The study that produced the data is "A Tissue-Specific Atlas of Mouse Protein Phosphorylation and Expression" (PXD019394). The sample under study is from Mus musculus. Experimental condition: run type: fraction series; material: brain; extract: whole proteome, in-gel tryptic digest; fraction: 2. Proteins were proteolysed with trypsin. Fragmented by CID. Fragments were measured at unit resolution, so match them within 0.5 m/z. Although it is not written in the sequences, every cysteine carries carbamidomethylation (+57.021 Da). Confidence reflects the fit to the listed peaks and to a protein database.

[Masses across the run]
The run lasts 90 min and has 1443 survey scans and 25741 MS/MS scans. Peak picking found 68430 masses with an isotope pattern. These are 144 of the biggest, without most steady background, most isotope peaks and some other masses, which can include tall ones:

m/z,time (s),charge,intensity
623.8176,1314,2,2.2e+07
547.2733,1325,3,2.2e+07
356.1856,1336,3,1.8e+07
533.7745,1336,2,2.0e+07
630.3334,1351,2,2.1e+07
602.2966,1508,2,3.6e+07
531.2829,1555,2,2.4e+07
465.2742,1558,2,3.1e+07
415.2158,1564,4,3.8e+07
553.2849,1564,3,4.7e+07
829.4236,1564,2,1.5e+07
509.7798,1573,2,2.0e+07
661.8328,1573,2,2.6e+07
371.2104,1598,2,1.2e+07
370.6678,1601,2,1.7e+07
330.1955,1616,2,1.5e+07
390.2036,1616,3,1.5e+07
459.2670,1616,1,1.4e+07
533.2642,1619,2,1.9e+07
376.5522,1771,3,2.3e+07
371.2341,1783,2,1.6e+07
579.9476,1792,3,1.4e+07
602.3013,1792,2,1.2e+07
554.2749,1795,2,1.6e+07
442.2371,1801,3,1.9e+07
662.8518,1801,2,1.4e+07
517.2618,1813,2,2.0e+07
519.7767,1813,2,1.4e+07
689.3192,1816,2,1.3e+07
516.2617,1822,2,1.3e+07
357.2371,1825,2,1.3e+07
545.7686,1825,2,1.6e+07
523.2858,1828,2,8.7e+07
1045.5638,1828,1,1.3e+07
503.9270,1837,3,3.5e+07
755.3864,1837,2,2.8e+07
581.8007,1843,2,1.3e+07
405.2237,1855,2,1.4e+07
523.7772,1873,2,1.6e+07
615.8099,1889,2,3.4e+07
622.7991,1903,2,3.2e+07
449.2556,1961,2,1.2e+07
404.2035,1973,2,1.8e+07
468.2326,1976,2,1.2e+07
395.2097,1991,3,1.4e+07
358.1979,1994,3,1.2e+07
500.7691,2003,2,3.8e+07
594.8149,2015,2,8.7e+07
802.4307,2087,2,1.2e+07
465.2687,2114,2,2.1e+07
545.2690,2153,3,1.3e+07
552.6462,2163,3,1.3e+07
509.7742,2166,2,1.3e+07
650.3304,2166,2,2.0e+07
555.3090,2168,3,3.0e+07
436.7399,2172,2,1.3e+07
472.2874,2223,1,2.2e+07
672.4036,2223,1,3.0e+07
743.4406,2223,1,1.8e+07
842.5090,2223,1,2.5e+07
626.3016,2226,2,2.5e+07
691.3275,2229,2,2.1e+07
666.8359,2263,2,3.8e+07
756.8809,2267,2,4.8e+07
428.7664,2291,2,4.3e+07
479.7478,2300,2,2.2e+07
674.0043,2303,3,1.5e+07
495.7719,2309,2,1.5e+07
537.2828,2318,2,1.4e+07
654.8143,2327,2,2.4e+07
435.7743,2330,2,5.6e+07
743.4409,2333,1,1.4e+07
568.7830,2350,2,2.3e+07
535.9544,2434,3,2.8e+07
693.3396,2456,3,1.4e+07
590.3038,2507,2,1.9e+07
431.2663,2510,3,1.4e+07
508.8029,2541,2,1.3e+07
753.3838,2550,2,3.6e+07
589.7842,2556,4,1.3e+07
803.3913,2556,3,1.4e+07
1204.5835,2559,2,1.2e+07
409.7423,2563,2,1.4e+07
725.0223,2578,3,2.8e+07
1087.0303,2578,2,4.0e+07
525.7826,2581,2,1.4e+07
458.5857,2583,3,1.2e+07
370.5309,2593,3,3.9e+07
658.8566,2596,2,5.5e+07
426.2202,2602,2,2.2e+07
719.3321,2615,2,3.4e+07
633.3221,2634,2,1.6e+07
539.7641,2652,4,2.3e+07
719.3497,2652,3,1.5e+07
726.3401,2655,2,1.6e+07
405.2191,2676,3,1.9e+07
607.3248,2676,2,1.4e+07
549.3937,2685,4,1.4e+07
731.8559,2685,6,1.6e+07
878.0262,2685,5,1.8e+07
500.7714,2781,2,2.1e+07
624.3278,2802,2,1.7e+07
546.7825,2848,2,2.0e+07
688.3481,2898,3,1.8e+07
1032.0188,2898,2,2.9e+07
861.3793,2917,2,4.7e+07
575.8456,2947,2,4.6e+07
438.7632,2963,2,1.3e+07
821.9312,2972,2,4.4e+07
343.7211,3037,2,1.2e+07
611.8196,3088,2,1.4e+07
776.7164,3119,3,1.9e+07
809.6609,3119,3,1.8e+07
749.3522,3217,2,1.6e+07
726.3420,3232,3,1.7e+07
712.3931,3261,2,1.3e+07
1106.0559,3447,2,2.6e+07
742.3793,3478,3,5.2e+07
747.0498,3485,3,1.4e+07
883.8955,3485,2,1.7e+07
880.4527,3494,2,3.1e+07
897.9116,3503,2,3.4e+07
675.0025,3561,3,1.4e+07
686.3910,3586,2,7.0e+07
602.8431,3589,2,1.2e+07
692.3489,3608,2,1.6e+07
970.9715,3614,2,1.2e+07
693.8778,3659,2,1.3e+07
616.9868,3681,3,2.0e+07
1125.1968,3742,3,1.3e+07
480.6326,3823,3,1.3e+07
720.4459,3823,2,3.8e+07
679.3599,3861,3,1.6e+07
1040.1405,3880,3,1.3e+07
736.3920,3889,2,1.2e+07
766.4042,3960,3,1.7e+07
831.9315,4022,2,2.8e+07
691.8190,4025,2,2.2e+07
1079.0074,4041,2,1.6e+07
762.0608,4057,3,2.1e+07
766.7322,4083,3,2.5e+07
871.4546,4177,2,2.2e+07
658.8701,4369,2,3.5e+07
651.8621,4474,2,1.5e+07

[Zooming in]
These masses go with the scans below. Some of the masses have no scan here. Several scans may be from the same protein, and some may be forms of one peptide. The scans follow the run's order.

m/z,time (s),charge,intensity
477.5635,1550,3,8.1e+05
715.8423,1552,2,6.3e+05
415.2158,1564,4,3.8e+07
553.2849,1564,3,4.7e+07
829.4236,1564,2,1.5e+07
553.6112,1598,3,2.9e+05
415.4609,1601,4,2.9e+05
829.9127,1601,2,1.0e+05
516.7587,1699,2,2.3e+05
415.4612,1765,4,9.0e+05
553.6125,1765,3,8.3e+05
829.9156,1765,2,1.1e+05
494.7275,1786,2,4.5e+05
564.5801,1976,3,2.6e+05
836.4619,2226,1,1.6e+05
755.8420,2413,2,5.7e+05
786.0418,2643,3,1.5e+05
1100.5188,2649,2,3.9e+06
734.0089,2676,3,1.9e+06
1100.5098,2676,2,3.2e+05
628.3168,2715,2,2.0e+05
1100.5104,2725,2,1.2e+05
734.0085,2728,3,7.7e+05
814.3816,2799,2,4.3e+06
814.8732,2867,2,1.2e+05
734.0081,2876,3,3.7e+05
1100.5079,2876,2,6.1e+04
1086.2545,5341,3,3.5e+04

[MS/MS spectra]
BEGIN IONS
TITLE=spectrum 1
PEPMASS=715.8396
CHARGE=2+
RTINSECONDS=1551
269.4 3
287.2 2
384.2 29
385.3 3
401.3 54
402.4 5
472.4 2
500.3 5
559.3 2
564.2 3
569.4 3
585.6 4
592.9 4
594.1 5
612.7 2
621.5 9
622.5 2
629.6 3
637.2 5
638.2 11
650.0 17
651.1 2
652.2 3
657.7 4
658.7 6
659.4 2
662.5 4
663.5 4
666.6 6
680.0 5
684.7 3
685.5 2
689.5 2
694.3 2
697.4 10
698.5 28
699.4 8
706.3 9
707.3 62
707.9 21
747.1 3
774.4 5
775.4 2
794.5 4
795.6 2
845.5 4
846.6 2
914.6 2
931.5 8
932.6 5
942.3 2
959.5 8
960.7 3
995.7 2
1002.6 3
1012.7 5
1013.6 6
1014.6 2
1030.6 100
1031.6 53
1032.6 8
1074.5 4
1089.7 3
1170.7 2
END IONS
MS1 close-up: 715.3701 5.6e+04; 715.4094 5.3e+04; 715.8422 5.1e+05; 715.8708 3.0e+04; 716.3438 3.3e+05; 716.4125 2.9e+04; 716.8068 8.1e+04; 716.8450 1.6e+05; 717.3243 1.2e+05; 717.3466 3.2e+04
Candidate: VGSLDNAHHVPGGGN
Match probability: 99%
From: Microtubule-associated protein 2 (Map2, P20357)
Peak annotations:
m/z 287.2: y4-17
m/z 384.2: y5-17
m/z 385.3: y5-17 iso1
m/z 401.3: y5
m/z 402.4: y5 iso1
m/z 472.4: b5
m/z 500.3: y6
m/z 569.4: b6-17
m/z 621.5: b13^2
m/z 638.2: y13^2
m/z 650.0: b14^2
m/z 707.3: parent-18^2
m/z 774.4: y8
m/z 775.4: y8 iso1
m/z 794.5: b8
m/z 795.6: b8 iso1
m/z 845.5: y9
m/z 846.6: y9 iso1
m/z 931.5: b9
m/z 932.6: b9 iso1
m/z 959.5: y10
m/z 960.7: y10 iso1
m/z 1002.6: a10
m/z 1013.6: b10-17
m/z 1014.6: b10-17 iso1
m/z 1030.6: b10
m/z 1031.6: b10 iso1
m/z 1074.5: y11

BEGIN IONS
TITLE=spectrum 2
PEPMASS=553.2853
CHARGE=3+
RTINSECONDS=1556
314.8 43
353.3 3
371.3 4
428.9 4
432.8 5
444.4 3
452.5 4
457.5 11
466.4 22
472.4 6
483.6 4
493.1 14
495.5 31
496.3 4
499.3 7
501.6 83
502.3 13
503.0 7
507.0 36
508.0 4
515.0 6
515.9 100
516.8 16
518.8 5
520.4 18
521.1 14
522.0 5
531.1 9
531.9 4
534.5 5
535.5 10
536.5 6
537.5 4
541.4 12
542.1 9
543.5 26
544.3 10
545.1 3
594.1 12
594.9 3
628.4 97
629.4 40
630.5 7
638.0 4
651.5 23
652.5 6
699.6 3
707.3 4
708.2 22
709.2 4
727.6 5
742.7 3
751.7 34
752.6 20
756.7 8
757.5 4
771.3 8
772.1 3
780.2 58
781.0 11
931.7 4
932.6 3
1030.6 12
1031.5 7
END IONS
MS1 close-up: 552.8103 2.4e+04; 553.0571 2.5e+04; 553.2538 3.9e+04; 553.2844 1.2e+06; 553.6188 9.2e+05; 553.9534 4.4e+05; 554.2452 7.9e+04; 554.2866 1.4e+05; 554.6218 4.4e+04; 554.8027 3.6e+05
Against scan 1, this peptide measures about 227.17 Da heavier. Recurring here: scan 1's b10. Shifted by that mass, divided by the ion's charge: that scan's y5 to 628.4 (y7 here), y6 to 727.6 (y8 here), y13^2 to 751.7 (y15^2 here).
Candidate: VGSLDNAHHVPGGGNVK
Match probability: 99%
From: Microtubule-associated protein 2 (Map2, P20357)
Peak annotations:
m/z 314.8: y7^2
m/z 432.8: y9^2
m/z 466.4: b9^2
m/z 501.6: y10^2 or y15^3
m/z 507.0: b10-18^2
m/z 515.9: b10^2
m/z 520.4: y16^3
m/z 531.1: y6
m/z 531.9: y6 iso1
m/z 594.1: y12^2
m/z 628.4: y7
m/z 629.4: y7 iso1
m/z 651.5: y13^2
m/z 708.2: y14^2
m/z 727.6: y8
m/z 751.7: y15^2
m/z 756.7: b16^2
m/z 780.2: y16^2
m/z 1030.6: b10
m/z 1031.5: b10 iso1

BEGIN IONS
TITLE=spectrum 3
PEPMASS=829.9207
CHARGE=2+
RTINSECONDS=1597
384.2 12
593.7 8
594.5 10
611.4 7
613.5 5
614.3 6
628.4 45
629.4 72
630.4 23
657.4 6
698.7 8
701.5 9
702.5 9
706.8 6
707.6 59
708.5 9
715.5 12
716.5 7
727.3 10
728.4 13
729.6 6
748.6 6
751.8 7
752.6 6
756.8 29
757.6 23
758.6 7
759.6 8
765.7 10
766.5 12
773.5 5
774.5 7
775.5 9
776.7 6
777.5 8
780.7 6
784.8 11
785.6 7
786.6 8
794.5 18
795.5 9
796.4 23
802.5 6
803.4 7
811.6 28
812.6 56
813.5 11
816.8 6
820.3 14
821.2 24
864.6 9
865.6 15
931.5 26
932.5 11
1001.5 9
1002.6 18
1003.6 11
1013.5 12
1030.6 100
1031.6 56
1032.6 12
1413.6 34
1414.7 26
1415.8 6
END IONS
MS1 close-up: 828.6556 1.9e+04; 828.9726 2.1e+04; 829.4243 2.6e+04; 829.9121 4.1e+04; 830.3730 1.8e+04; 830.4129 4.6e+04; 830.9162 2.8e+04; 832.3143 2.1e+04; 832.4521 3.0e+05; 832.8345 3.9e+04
Compared with scan 2, the neutral mass is about 0.99 Da heavier. The peaks in common include scan 2's b10, y12^2, y15^2 and y16^2.
Candidate: VGSLDNAHHVPGGGN(deam)VK
Match probability: 95%
From: Microtubule-associated protein 2 (Map2, P20357)
Peak annotations:
m/z 594.5: y12^2
m/z 611.4: y7-18
m/z 629.4: y7
m/z 630.4: y7 iso1
m/z 657.4: b7
m/z 707.6: b15^2
m/z 728.4: y8
m/z 729.6: y8 iso1
m/z 751.8: y15^2
m/z 777.5: b8-17
m/z 780.7: y16^2
m/z 794.5: b8
m/z 795.5: b8 iso1
m/z 821.2: parent-18^2
m/z 865.6: y9
m/z 931.5: b9
m/z 932.5: b9 iso1
m/z 1002.6: y10
m/z 1003.6: y10 iso1
m/z 1013.5: b10-17
m/z 1030.6: b10
m/z 1031.6: b10 iso1
m/z 1413.6: b15
m/z 1414.7: b15 iso1

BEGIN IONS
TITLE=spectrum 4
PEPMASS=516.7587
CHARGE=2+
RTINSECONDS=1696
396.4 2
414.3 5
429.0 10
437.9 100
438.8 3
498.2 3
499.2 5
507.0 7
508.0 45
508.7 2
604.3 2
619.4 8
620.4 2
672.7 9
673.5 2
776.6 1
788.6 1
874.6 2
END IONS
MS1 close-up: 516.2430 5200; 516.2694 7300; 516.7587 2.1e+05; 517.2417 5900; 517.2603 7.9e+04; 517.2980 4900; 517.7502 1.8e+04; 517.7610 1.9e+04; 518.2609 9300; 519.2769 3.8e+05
Candidate: GTPGTPSYPR
Match probability: 35%
From: Microtubule-associated protein 2 (Map2, P20357), if the peptide is right
Peak annotations:
m/z 396.4: b5-18
m/z 414.3: b5
m/z 429.0: y8-18^2
m/z 437.9: y8^2
m/z 508.0: parent-18^2
m/z 619.4: y5
m/z 620.4: y5 iso1

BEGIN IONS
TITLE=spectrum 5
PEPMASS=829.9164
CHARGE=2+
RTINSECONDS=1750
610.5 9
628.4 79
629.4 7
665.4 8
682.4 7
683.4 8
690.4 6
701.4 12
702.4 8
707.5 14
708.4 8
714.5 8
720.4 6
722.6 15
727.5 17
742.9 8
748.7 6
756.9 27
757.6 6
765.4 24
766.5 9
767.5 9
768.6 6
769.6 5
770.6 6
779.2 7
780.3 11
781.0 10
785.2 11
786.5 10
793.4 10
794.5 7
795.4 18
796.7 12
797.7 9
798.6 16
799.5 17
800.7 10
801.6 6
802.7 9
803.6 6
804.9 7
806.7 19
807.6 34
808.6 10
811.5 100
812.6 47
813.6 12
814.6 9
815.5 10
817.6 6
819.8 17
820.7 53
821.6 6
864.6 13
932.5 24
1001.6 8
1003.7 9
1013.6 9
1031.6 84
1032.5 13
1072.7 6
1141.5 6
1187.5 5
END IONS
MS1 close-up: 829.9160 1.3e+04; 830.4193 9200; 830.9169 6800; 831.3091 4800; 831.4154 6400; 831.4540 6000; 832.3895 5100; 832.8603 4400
Candidate: VGSLDN(deam)AHHVPGGGNVK
Match probability: 98%
From: Microtubule-associated protein 2 (Map2, P20357)
Peak annotations:
m/z 610.5: y7-18
m/z 628.4: y7
m/z 629.4: y7 iso1
m/z 727.5: y8
m/z 795.4: b8
m/z 820.7: parent-18^2
m/z 864.6: y9
m/z 932.5: b9
m/z 1001.6: y10
m/z 1013.6: b10-18
m/z 1031.6: b10
m/z 1032.5: b10 iso1
m/z 1072.7: y11

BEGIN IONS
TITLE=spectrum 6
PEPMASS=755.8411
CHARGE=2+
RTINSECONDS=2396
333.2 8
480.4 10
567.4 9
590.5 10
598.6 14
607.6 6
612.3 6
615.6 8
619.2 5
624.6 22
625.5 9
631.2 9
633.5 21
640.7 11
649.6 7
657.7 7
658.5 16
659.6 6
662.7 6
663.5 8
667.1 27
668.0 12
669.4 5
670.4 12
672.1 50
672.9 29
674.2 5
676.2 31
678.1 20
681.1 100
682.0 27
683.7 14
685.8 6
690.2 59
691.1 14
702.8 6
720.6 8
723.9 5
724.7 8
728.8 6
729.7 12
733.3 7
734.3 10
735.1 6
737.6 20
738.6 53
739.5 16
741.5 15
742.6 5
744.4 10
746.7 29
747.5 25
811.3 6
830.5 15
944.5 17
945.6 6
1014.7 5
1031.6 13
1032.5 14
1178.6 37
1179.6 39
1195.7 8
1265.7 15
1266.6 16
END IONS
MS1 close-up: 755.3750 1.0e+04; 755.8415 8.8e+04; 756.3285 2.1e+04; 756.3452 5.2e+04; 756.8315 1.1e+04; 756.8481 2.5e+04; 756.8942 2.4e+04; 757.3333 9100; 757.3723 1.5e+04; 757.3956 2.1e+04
Candidate: GVSGDREENSFSLN
Match probability: 99%
From: Microtubule-associated protein 2 (Map2, P20357)
Peak annotations:
m/z 333.2: y3
m/z 480.4: y4
m/z 567.4: y5
m/z 633.5: b12^2
m/z 678.1: y12^2
m/z 690.2: b13^2
m/z 746.7: parent-18^2
m/z 830.5: b8
m/z 944.5: b9
m/z 945.6: b9 iso1
m/z 1031.6: b10
m/z 1178.6: b11
m/z 1265.7: b12

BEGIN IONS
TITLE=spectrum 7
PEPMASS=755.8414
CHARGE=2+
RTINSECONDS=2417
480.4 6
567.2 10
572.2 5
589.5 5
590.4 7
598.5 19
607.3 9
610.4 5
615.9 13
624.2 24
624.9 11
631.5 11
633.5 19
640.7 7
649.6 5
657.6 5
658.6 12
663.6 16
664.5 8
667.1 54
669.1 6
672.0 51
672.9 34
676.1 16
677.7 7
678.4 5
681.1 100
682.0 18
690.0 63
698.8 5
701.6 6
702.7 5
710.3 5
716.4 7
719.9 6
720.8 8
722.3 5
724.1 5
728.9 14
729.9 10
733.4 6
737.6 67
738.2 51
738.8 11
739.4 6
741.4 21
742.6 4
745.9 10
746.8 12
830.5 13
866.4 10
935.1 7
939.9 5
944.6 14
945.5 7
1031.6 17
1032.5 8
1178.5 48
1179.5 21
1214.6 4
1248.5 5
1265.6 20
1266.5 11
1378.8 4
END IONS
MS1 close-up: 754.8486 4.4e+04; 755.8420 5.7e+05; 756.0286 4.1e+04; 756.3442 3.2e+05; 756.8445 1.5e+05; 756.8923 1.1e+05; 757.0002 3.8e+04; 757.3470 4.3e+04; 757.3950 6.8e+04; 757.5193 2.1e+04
The same precursor as scan 6 and at about the same time. The peaks in common include scan 6's b9, b10, b11, b12, b12^2, b13^2, y4 and y5.
Candidate: GVSGDREENSFSLN
Match probability: 99%
From: Microtubule-associated protein 2 (Map2, P20357)
Peak annotations:
m/z 480.4: y4
m/z 567.2: y5
m/z 572.2: b6
m/z 633.5: b12^2
m/z 681.1: y6 or b13-18^2
m/z 690.0: b13^2
m/z 746.8: parent-18^2
m/z 830.5: b8
m/z 944.6: b9
m/z 945.5: b9 iso1
m/z 1031.6: b10
m/z 1032.5: b10 iso1
m/z 1178.5: b11
m/z 1179.5: b11 iso1
m/z 1248.5: b12-17
m/z 1265.6: b12
m/z 1266.5: b12 iso1
m/z 1378.8: b13

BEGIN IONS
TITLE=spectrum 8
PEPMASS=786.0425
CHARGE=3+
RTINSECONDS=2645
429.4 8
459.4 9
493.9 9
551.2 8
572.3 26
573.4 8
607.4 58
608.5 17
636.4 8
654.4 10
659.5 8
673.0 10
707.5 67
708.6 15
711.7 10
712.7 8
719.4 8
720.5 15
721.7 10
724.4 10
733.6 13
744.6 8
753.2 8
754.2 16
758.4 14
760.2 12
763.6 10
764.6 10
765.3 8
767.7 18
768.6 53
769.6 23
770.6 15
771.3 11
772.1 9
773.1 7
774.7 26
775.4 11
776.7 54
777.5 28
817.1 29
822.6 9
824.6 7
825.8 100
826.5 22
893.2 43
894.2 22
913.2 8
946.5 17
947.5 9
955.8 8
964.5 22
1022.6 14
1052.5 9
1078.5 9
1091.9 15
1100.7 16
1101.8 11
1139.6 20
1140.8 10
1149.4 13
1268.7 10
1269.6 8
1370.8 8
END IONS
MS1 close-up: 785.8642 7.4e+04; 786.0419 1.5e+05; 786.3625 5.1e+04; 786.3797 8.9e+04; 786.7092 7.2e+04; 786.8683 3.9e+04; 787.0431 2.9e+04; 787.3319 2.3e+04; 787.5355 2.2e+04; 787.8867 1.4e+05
Candidate: RGVSGDREENSFSLN(deam)SSISSAR
Match probability: 45%
Runners-up: RGVSGDREEN(deam)SFSLNSSISSAR, probability 40%
The fragments leave the site open.
From: Microtubule-associated protein 2 (Map2, P20357), if the peptide is right
Peak annotations (best match):
m/z 493.9: b9^2
m/z 572.3: b6
m/z 573.4: b6 iso1
m/z 707.5: y7
m/z 708.6: y7 iso1
m/z 711.7: b13^2
m/z 822.6: y8
m/z 825.8: b15^2
m/z 893.2: y16^2
m/z 1022.6: y10 or y19^2
m/z 1091.9: b21^2 or y21-18^2
m/z 1100.7: y21^2 or b10
m/z 1370.8: y13

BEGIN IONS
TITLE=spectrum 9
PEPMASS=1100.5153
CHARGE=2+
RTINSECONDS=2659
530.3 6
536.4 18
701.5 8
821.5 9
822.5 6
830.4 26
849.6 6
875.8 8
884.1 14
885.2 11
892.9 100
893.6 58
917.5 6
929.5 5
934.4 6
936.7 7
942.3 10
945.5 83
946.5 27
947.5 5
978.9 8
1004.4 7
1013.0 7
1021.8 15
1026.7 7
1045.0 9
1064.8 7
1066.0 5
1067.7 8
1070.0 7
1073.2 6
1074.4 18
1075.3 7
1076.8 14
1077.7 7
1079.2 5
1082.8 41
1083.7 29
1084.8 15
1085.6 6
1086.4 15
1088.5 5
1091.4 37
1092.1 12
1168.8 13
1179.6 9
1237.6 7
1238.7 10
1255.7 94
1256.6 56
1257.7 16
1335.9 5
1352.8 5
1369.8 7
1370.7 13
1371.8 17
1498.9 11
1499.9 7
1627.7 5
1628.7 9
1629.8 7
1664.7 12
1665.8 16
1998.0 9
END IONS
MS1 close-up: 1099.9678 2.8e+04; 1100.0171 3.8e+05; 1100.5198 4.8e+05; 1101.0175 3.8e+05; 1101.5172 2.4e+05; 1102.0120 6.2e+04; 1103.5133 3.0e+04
Candidate: GVSGDREEN(deam)SFSLNSSISSAR
Match probability: 99%
From: Microtubule-associated protein 2 (Map2, P20357)
Peak annotations:
m/z 701.5: b7
m/z 821.5: y8
m/z 822.5: y8 iso1
m/z 830.4: b8
m/z 884.1: y16-18^2
m/z 892.9: y16^2
m/z 945.5: b9
m/z 946.5: b9 iso1
m/z 978.9: y18^2
m/z 1021.8: y10
m/z 1091.4: parent-18^2
m/z 1168.8: y11
m/z 1179.6: b11
m/z 1237.6: y12-18
m/z 1238.7: y12-17 or a12
m/z 1255.7: y12
m/z 1256.6: y12 iso1
m/z 1352.8: y13-18
m/z 1370.7: y13
m/z 1628.7: y15
m/z 1629.8: y15 iso1
m/z 1998.0: a20

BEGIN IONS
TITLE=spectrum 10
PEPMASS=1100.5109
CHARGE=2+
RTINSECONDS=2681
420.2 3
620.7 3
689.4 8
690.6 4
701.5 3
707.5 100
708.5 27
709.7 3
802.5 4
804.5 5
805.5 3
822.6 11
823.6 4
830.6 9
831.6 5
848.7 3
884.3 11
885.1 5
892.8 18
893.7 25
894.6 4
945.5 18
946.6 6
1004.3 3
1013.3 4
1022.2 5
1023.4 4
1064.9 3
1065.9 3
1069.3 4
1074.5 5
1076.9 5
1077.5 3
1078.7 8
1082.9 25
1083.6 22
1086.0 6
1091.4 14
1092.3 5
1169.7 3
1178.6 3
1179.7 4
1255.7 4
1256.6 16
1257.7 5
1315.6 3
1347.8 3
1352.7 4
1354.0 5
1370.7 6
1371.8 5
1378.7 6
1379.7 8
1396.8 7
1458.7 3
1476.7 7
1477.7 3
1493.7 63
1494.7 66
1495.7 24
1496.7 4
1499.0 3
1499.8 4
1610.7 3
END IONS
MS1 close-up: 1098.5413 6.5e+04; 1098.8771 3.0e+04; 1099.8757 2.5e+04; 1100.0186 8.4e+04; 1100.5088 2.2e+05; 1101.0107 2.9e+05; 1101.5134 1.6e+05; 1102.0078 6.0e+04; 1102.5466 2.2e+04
Same precursor as scan 9 and at about the same time. A modification may sit on another residue here, which would move the fragments between the two sites. Recurring here: that scan's b7, b8, y13 and y16^2.
Candidate: GVSGDREENSFSLN(deam)SSISSAR
Match probability: 99%
From: Microtubule-associated protein 2 (Map2, P20357)
Peak annotations:
m/z 420.2: y4
m/z 689.4: y7-18
m/z 701.5: b7
m/z 707.5: y7
m/z 708.5: y7 iso1
m/z 802.5: a8
m/z 804.5: y8-18
m/z 822.6: y8
m/z 823.6: y8 iso1
m/z 830.6: b8
m/z 831.6: b8 iso1
m/z 892.8: y16^2
m/z 1091.4: parent-18^2
m/z 1169.7: y11
m/z 1178.6: b11
m/z 1256.6: y12
m/z 1257.7: y12 iso1
m/z 1352.7: y13-18
m/z 1370.7: y13
m/z 1371.8: y13 iso1
m/z 1378.7: b13
m/z 1476.7: b14-17
m/z 1477.7: b14-17 iso1
m/z 1493.7: b14
m/z 1494.7: b14 iso1
m/z 1499.8: y14
m/z 1610.7: y15-18

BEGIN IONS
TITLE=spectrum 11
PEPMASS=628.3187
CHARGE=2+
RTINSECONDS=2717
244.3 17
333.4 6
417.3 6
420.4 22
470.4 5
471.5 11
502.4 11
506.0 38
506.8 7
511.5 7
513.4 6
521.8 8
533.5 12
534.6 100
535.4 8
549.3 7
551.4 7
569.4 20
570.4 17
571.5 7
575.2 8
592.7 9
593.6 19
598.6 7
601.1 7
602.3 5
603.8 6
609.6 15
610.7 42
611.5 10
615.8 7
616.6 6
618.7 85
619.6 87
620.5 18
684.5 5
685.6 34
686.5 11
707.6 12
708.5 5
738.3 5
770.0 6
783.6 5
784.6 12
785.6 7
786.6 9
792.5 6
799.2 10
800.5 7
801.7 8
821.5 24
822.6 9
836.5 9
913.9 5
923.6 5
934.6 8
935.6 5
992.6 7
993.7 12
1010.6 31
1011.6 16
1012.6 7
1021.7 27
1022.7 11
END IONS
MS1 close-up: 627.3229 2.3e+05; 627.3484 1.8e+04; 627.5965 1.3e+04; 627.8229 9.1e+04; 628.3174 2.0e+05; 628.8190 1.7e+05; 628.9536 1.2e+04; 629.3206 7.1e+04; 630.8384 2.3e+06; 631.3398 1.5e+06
Against scan 10, this peptide measures about 944.38 Da lighter. Recurring here: scan 10's y4 and y7. Moved by the same mass: that scan's b14 to 549.3 (b5 here).
Candidate: SFSLNSSISSAR
Match probability: 99%
From: Microtubule-associated protein 2 (Map2, P20357)
Peak annotations:
m/z 333.4: y3
m/z 417.3: b4-18
m/z 420.4: y4
m/z 502.4: y10-18^2
m/z 511.5: y10^2
m/z 533.5: y5
m/z 549.3: b5
m/z 619.6: parent-18^2
m/z 620.5: y6
m/z 707.6: y7
m/z 708.5: y7 iso1
m/z 821.5: y8
m/z 822.6: y8 iso1
m/z 836.5: b8
m/z 923.6: b9
m/z 934.6: y9
m/z 935.6: y9 iso1
m/z 992.6: b10-18
m/z 993.7: b10-17
m/z 1010.6: b10
m/z 1011.6: b10 iso1
m/z 1021.7: y10
m/z 1022.7: y10 iso1

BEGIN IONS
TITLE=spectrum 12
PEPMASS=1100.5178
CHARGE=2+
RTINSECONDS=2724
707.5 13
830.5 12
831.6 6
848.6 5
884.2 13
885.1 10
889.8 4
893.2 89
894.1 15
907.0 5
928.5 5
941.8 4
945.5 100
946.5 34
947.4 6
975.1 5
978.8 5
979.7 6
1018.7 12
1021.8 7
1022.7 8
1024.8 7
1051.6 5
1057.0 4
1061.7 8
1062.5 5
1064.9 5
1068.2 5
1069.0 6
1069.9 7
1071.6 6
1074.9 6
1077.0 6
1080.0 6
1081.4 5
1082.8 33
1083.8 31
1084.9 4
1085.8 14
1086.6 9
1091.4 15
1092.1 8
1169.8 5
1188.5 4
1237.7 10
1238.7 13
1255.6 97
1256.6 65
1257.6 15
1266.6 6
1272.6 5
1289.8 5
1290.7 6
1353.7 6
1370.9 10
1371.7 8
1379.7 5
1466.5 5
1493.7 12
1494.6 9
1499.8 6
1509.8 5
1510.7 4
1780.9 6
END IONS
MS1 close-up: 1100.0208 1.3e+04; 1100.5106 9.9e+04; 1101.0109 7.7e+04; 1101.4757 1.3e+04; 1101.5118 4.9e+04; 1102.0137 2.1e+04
The same precursor as scan 9. Shared peaks include scan 9's b8, b9, y10, y12, y13 and y16^2.
Candidate: GVSGDREEN(deam)SFSLNSSISSAR
Match probability: 99%
From: Microtubule-associated protein 2 (Map2, P20357)
Peak annotations:
m/z 707.5: y7
m/z 830.5: b8
m/z 831.6: b8 iso1
m/z 884.2: y16-18^2
m/z 893.2: y16^2
m/z 928.5: b9-17
m/z 945.5: b9
m/z 946.5: b9 iso1
m/z 1021.8: y10
m/z 1022.7: y19^2
m/z 1091.4: parent-18^2
m/z 1237.7: y12-18
m/z 1238.7: y12-17 or a12
m/z 1255.6: y12
m/z 1256.6: y12 iso1
m/z 1266.6: b12
m/z 1353.7: y13-17
m/z 1370.9: y13
m/z 1371.7: y13 iso1
m/z 1379.7: b13
m/z 1493.7: b14
m/z 1494.6: b14 iso1
m/z 1499.8: y14
m/z 1780.9: b17

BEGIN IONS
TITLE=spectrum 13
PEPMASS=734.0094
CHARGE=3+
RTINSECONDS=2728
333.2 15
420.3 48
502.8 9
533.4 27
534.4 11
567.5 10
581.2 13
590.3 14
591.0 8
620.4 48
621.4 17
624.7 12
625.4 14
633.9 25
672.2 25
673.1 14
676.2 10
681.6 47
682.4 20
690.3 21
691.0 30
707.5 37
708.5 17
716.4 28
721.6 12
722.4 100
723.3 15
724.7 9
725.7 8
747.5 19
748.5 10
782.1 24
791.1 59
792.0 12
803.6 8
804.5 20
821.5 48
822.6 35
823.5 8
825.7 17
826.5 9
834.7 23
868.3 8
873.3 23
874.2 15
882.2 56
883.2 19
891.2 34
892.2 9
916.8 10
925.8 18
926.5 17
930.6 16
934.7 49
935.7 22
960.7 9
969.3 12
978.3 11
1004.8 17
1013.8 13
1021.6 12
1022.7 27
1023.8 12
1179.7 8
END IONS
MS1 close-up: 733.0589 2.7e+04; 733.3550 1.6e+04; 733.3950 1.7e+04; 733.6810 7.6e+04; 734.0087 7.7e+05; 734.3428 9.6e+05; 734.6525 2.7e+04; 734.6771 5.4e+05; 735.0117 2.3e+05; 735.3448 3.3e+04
Same neutral mass as scan 9, in a different charge state. Shared peaks include that scan's b11, y8 and y10.
Candidate: GVSGDREEN(deam)SFSLNSSISSAR
Match probability: 75%
Runners-up: GVSGDR(cit)EENSFSLNSSISSAR, probability 5%
The fragments leave the site open.
From: Microtubule-associated protein 2 (Map2, P20357)
Peak annotations (best match):
m/z 333.2: y3
m/z 420.3: y4
m/z 533.4: y5
m/z 534.4: y5 iso1
m/z 590.3: b11^2
m/z 620.4: y6
m/z 621.4: y6 iso1
m/z 633.9: b12^2
m/z 681.6: b13-18^2
m/z 707.5: y7
m/z 708.5: y7 iso1
m/z 747.5: b14^2
m/z 782.1: b15-18^2
m/z 791.1: b15^2
m/z 804.5: y8-17
m/z 821.5: y8
m/z 834.7: b16^2
m/z 882.2: b17-18^2
m/z 891.2: b17^2
m/z 934.7: y9 or b18^2
m/z 1013.8: b20^2 or y19-18^2
m/z 1021.6: y10
m/z 1022.7: y19^2
m/z 1179.7: b11

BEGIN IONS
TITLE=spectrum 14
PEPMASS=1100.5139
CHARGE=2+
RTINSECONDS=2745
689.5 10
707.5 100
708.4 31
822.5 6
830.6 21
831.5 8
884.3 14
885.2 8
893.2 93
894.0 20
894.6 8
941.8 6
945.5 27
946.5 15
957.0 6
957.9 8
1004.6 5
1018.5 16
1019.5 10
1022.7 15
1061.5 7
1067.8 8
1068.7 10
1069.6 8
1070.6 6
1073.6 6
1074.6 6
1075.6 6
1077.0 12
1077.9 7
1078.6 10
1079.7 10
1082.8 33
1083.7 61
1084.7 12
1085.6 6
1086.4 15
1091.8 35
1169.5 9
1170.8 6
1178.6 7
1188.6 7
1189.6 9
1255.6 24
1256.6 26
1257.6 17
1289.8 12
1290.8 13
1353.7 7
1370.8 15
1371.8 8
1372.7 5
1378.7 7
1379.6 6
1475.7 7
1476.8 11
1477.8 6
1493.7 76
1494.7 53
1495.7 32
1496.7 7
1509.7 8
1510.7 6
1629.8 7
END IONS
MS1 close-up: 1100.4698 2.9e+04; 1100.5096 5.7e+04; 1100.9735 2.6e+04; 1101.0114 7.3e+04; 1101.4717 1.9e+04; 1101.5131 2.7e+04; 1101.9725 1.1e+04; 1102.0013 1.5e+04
The same precursor as scan 9. A modification may sit on another residue here, which would move the fragments between the two sites. The peaks in common include scan 9's b8, y13 and y16^2.
Candidate: GVSGDREENSFSLN(deam)SSISSAR
Match probability: 90%
From: Microtubule-associated protein 2 (Map2, P20357)
Peak annotations:
m/z 689.5: y7-18
m/z 707.5: y7
m/z 708.4: y7 iso1
m/z 822.5: y8
m/z 830.6: b8
m/z 831.5: b8 iso1
m/z 893.2: y16^2
m/z 1004.6: y10-18
m/z 1022.7: y10
m/z 1091.8: parent-18^2
m/z 1178.6: b11
m/z 1256.6: y12
m/z 1257.6: y12 iso1
m/z 1353.7: y13-17
m/z 1370.8: y13
m/z 1371.8: y13 iso1
m/z 1378.7: b13
m/z 1379.6: b13 iso1
m/z 1475.7: b14-18
m/z 1476.8: b14-17
m/z 1477.8: b14-17 iso1
m/z 1493.7: b14
m/z 1494.7: b14 iso1

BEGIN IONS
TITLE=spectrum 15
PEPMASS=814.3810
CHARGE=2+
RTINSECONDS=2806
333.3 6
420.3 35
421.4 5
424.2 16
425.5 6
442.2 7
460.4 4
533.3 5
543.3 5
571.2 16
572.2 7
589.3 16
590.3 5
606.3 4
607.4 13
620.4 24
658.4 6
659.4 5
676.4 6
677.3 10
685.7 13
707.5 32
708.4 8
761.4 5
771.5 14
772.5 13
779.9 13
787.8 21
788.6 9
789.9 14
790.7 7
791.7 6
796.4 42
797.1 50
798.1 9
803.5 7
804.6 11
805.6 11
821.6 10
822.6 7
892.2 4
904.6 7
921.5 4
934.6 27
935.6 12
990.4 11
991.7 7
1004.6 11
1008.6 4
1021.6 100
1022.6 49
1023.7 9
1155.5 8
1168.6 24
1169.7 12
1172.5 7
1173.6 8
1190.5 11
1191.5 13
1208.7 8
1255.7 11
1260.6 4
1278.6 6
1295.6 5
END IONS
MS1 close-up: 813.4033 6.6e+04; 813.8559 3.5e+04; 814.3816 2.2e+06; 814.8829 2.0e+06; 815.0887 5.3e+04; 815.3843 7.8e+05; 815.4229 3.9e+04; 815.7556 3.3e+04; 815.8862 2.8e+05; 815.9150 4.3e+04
Compared with scan 11, the neutral mass is about 372.12 Da heavier. Shared peaks include that scan's y3, y4, y5, y6, y7, y8, y9 and y10. Moved by the same mass: that scan's b5 to 921.5 (b8 here), b8 to 1208.7 (b11 here), b9 to 1295.6 (b12 here).
Candidate: EENSFSLNSSISSAR
Match probability: 99%
From: Microtubule-associated protein 2 (Map2, P20357)
Peak annotations:
m/z 333.3: y3
m/z 420.3: y4
m/z 421.4: y4 iso1
m/z 442.2: b4-18
m/z 460.4: b4
m/z 533.3: y5
m/z 589.3: b5-18
m/z 607.4: b5
m/z 620.4: y6
m/z 677.3: b6-17
m/z 685.7: y13^2
m/z 707.5: y7
m/z 708.4: y7 iso1
m/z 803.5: y8-18
m/z 804.6: y8-17
m/z 805.6: parent-18^2
m/z 821.6: y8
m/z 904.6: b8-17
m/z 921.5: b8
m/z 934.6: y9
m/z 935.6: y9 iso1
m/z 1004.6: y10-17
m/z 1008.6: b9
m/z 1021.6: y10
m/z 1022.6: y10 iso1
m/z 1168.6: y11
m/z 1169.7: y11 iso1
m/z 1190.5: b11-18
m/z 1208.7: b11
m/z 1255.7: y12
m/z 1278.6: b12-17
m/z 1295.6: b12

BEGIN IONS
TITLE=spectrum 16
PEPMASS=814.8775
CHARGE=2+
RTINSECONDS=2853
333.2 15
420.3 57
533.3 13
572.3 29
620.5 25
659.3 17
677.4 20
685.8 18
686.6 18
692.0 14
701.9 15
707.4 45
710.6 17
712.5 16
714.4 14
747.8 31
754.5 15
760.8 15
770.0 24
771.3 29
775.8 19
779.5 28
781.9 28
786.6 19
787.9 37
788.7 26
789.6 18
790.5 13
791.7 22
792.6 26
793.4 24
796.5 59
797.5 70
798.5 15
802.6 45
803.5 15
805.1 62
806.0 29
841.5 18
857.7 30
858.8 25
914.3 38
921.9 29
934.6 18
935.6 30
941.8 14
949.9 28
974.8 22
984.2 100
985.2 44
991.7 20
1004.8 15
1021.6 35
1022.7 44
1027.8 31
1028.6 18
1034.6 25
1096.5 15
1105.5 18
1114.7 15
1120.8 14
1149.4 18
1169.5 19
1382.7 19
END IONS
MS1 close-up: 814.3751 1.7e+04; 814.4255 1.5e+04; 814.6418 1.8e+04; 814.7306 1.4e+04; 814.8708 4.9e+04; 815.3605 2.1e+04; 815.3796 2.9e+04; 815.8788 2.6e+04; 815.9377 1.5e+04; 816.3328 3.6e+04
Relative to scan 15, this peptide measures about 0.99 Da heavier. Recurring here: that scan's y3, y4, y5, y6 and y7.
Candidate: EENSFSLN(deam)SSISSAR
Match probability: 65%
Runners-up: EEN(deam)SFSLNSSISSAR, probability 25%
The fragments leave the site open.
From: Microtubule-associated protein 2 (Map2, P20357)
Peak annotations (best match):
m/z 333.2: y3
m/z 420.3: y4
m/z 533.3: y5
m/z 620.5: y6
m/z 677.4: b6-17
m/z 707.4: y7
m/z 935.6: y9
m/z 1022.7: y10
m/z 1096.5: b10
m/z 1169.5: y11

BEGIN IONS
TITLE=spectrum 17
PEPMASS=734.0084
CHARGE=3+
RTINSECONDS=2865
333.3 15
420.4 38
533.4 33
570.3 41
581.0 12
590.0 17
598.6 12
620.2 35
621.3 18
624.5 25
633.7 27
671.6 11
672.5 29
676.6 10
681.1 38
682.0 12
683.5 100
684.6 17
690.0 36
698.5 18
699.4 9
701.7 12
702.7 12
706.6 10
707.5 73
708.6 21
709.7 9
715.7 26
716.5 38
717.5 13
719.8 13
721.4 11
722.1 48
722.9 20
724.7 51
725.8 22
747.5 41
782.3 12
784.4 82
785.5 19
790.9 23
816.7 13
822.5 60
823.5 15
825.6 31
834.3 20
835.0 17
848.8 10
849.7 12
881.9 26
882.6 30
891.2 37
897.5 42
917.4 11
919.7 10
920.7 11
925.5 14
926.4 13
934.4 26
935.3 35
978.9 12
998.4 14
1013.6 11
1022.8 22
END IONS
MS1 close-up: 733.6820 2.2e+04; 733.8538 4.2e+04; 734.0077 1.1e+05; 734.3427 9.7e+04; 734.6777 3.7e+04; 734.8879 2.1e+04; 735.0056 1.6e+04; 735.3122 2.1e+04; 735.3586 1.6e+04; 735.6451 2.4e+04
Same neutral mass as scan 10, in a different charge state, but 3 min later. Recurring here: that scan's y4, y7 and y8.
Candidate: GVSGDREENSFSLN(deam)SSISSAR
Match probability: 95%
From: Microtubule-associated protein 2 (Map2, P20357)
Peak annotations:
m/z 333.3: y3
m/z 420.4: y4
m/z 533.4: y5
m/z 590.0: b11^2
m/z 620.2: y6
m/z 621.3: y6 iso1
m/z 633.7: b12^2
m/z 690.0: b13^2
m/z 707.5: y7
m/z 708.6: y7 iso1
m/z 747.5: b14^2
m/z 790.9: b15^2
m/z 822.5: y8
m/z 823.5: y8 iso1
m/z 891.2: b17^2
m/z 934.4: b18^2
m/z 978.9: y18^2
m/z 1022.8: y19^2 or y10

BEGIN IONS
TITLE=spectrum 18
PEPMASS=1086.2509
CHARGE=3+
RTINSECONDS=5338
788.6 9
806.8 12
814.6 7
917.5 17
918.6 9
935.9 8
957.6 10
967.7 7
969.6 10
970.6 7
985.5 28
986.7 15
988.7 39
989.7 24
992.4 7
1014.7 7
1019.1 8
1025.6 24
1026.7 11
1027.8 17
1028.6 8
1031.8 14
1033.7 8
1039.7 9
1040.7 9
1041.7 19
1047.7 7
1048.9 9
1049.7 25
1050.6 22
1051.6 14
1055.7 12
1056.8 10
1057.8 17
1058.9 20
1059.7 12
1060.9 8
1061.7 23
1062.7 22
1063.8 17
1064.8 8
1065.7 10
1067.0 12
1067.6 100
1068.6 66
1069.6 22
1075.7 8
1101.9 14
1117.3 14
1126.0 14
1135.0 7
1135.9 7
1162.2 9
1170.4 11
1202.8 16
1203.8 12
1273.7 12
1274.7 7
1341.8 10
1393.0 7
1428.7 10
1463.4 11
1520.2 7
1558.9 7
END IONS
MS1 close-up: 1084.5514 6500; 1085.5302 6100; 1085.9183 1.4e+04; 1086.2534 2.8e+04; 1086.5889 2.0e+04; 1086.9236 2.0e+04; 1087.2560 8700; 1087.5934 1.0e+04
Candidate: RLSNVSSSGSIN(deam)LLESPQLATLAEDVTAALAK
Match probability: 60%
Runners-up: RLSN(deam)VSSSGSINLLESPQLATLAEDVTAALAK, probability 20%; RLSNVSSSGSINLLESPQ(deam)LATLAEDVTAALAK, probability 10%; RLSNVSSSGSINLLESPQLATLAEDVTAALAK via the M+1 peak, probability 5%
From: Microtubule-associated protein 2 (Map2, P20357)
Peak annotations (best match):
m/z 788.6: y8
m/z 806.8: y16^2
m/z 917.5: y9
m/z 918.6: y9 iso1
m/z 957.6: b10-18
m/z 988.7: y10
m/z 989.7: y10 iso1
m/z 1027.8: y20^2
m/z 1101.9: y11
m/z 1202.8: y12
m/z 1273.7: y13
m/z 1274.7: y13 iso1
m/z 1393.0: b27^2
m/z 1428.7: b28^2
m/z 1520.2: b30^2
m/z 1558.9: b15

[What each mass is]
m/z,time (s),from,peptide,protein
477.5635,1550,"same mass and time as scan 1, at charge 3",VGSLDNAHHVPGGGN,Map2
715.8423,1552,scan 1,VGSLDNAHHVPGGGN,Map2
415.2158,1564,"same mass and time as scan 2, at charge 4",VGSLDNAHHVPGGGNVK,Map2
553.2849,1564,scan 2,VGSLDNAHHVPGGGNVK,Map2
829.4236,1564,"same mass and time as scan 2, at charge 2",VGSLDNAHHVPGGGNVK,Map2
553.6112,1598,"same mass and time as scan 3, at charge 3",VGSLDNAHHVPGGGN(deam)VK,Map2
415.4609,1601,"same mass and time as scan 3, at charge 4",VGSLDNAHHVPGGGN(deam)VK,Map2
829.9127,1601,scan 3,VGSLDNAHHVPGGGN(deam)VK,Map2
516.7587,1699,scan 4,GTPGTPSYPR (only a guess),"Map2, if the peptide is right"
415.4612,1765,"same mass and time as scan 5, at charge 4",VGSLDN(deam)AHHVPGGGNVK,Map2
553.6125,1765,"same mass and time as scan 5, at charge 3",VGSLDN(deam)AHHVPGGGNVK,Map2
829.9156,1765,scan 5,VGSLDN(deam)AHHVPGGGNVK,Map2
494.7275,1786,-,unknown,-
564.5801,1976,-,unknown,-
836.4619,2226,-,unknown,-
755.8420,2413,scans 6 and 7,GVSGDREENSFSLN,Map2
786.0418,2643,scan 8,RGVSGDREENSFSLN(deam)SSISSAR (only a guess),"Map2, if the peptide is right"
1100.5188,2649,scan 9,GVSGDREEN(deam)SFSLNSSISSAR,Map2
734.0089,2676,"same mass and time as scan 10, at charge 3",GVSGDREENSFSLN(deam)SSISSAR,Map2
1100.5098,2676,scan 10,GVSGDREENSFSLN(deam)SSISSAR,Map2
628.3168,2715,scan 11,SFSLNSSISSAR,Map2
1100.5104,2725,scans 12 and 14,GVSGDREEN(deam)SFSLNSSISSAR,Map2
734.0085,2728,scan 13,GVSGDREEN(deam)SFSLNSSISSAR (site uncertain),Map2
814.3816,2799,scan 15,EENSFSLNSSISSAR,Map2
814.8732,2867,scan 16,EENSFSLN(deam)SSISSAR (site uncertain),Map2
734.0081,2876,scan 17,GVSGDREENSFSLN(deam)SSISSAR,Map2
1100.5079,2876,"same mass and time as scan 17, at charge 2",GVSGDREENSFSLN(deam)SSISSAR,Map2
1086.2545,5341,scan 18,RLSNVSSSGSIN(deam)LLESPQLATLAEDVTAALAK (modification uncertain),Map2

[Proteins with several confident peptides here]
- Scans 1, 2, 3, 5, 6, 7, 9, 10, 11, 12, 13, 14, 15, 16, 17 and 18: 7 peptides of Microtubule-associated protein 2 (Map2, P20357). These scans cover residues 1558-1578, 1741-1757 and 1794-1825 of its 1828 residues. Scans 4 and 8 may belong here too.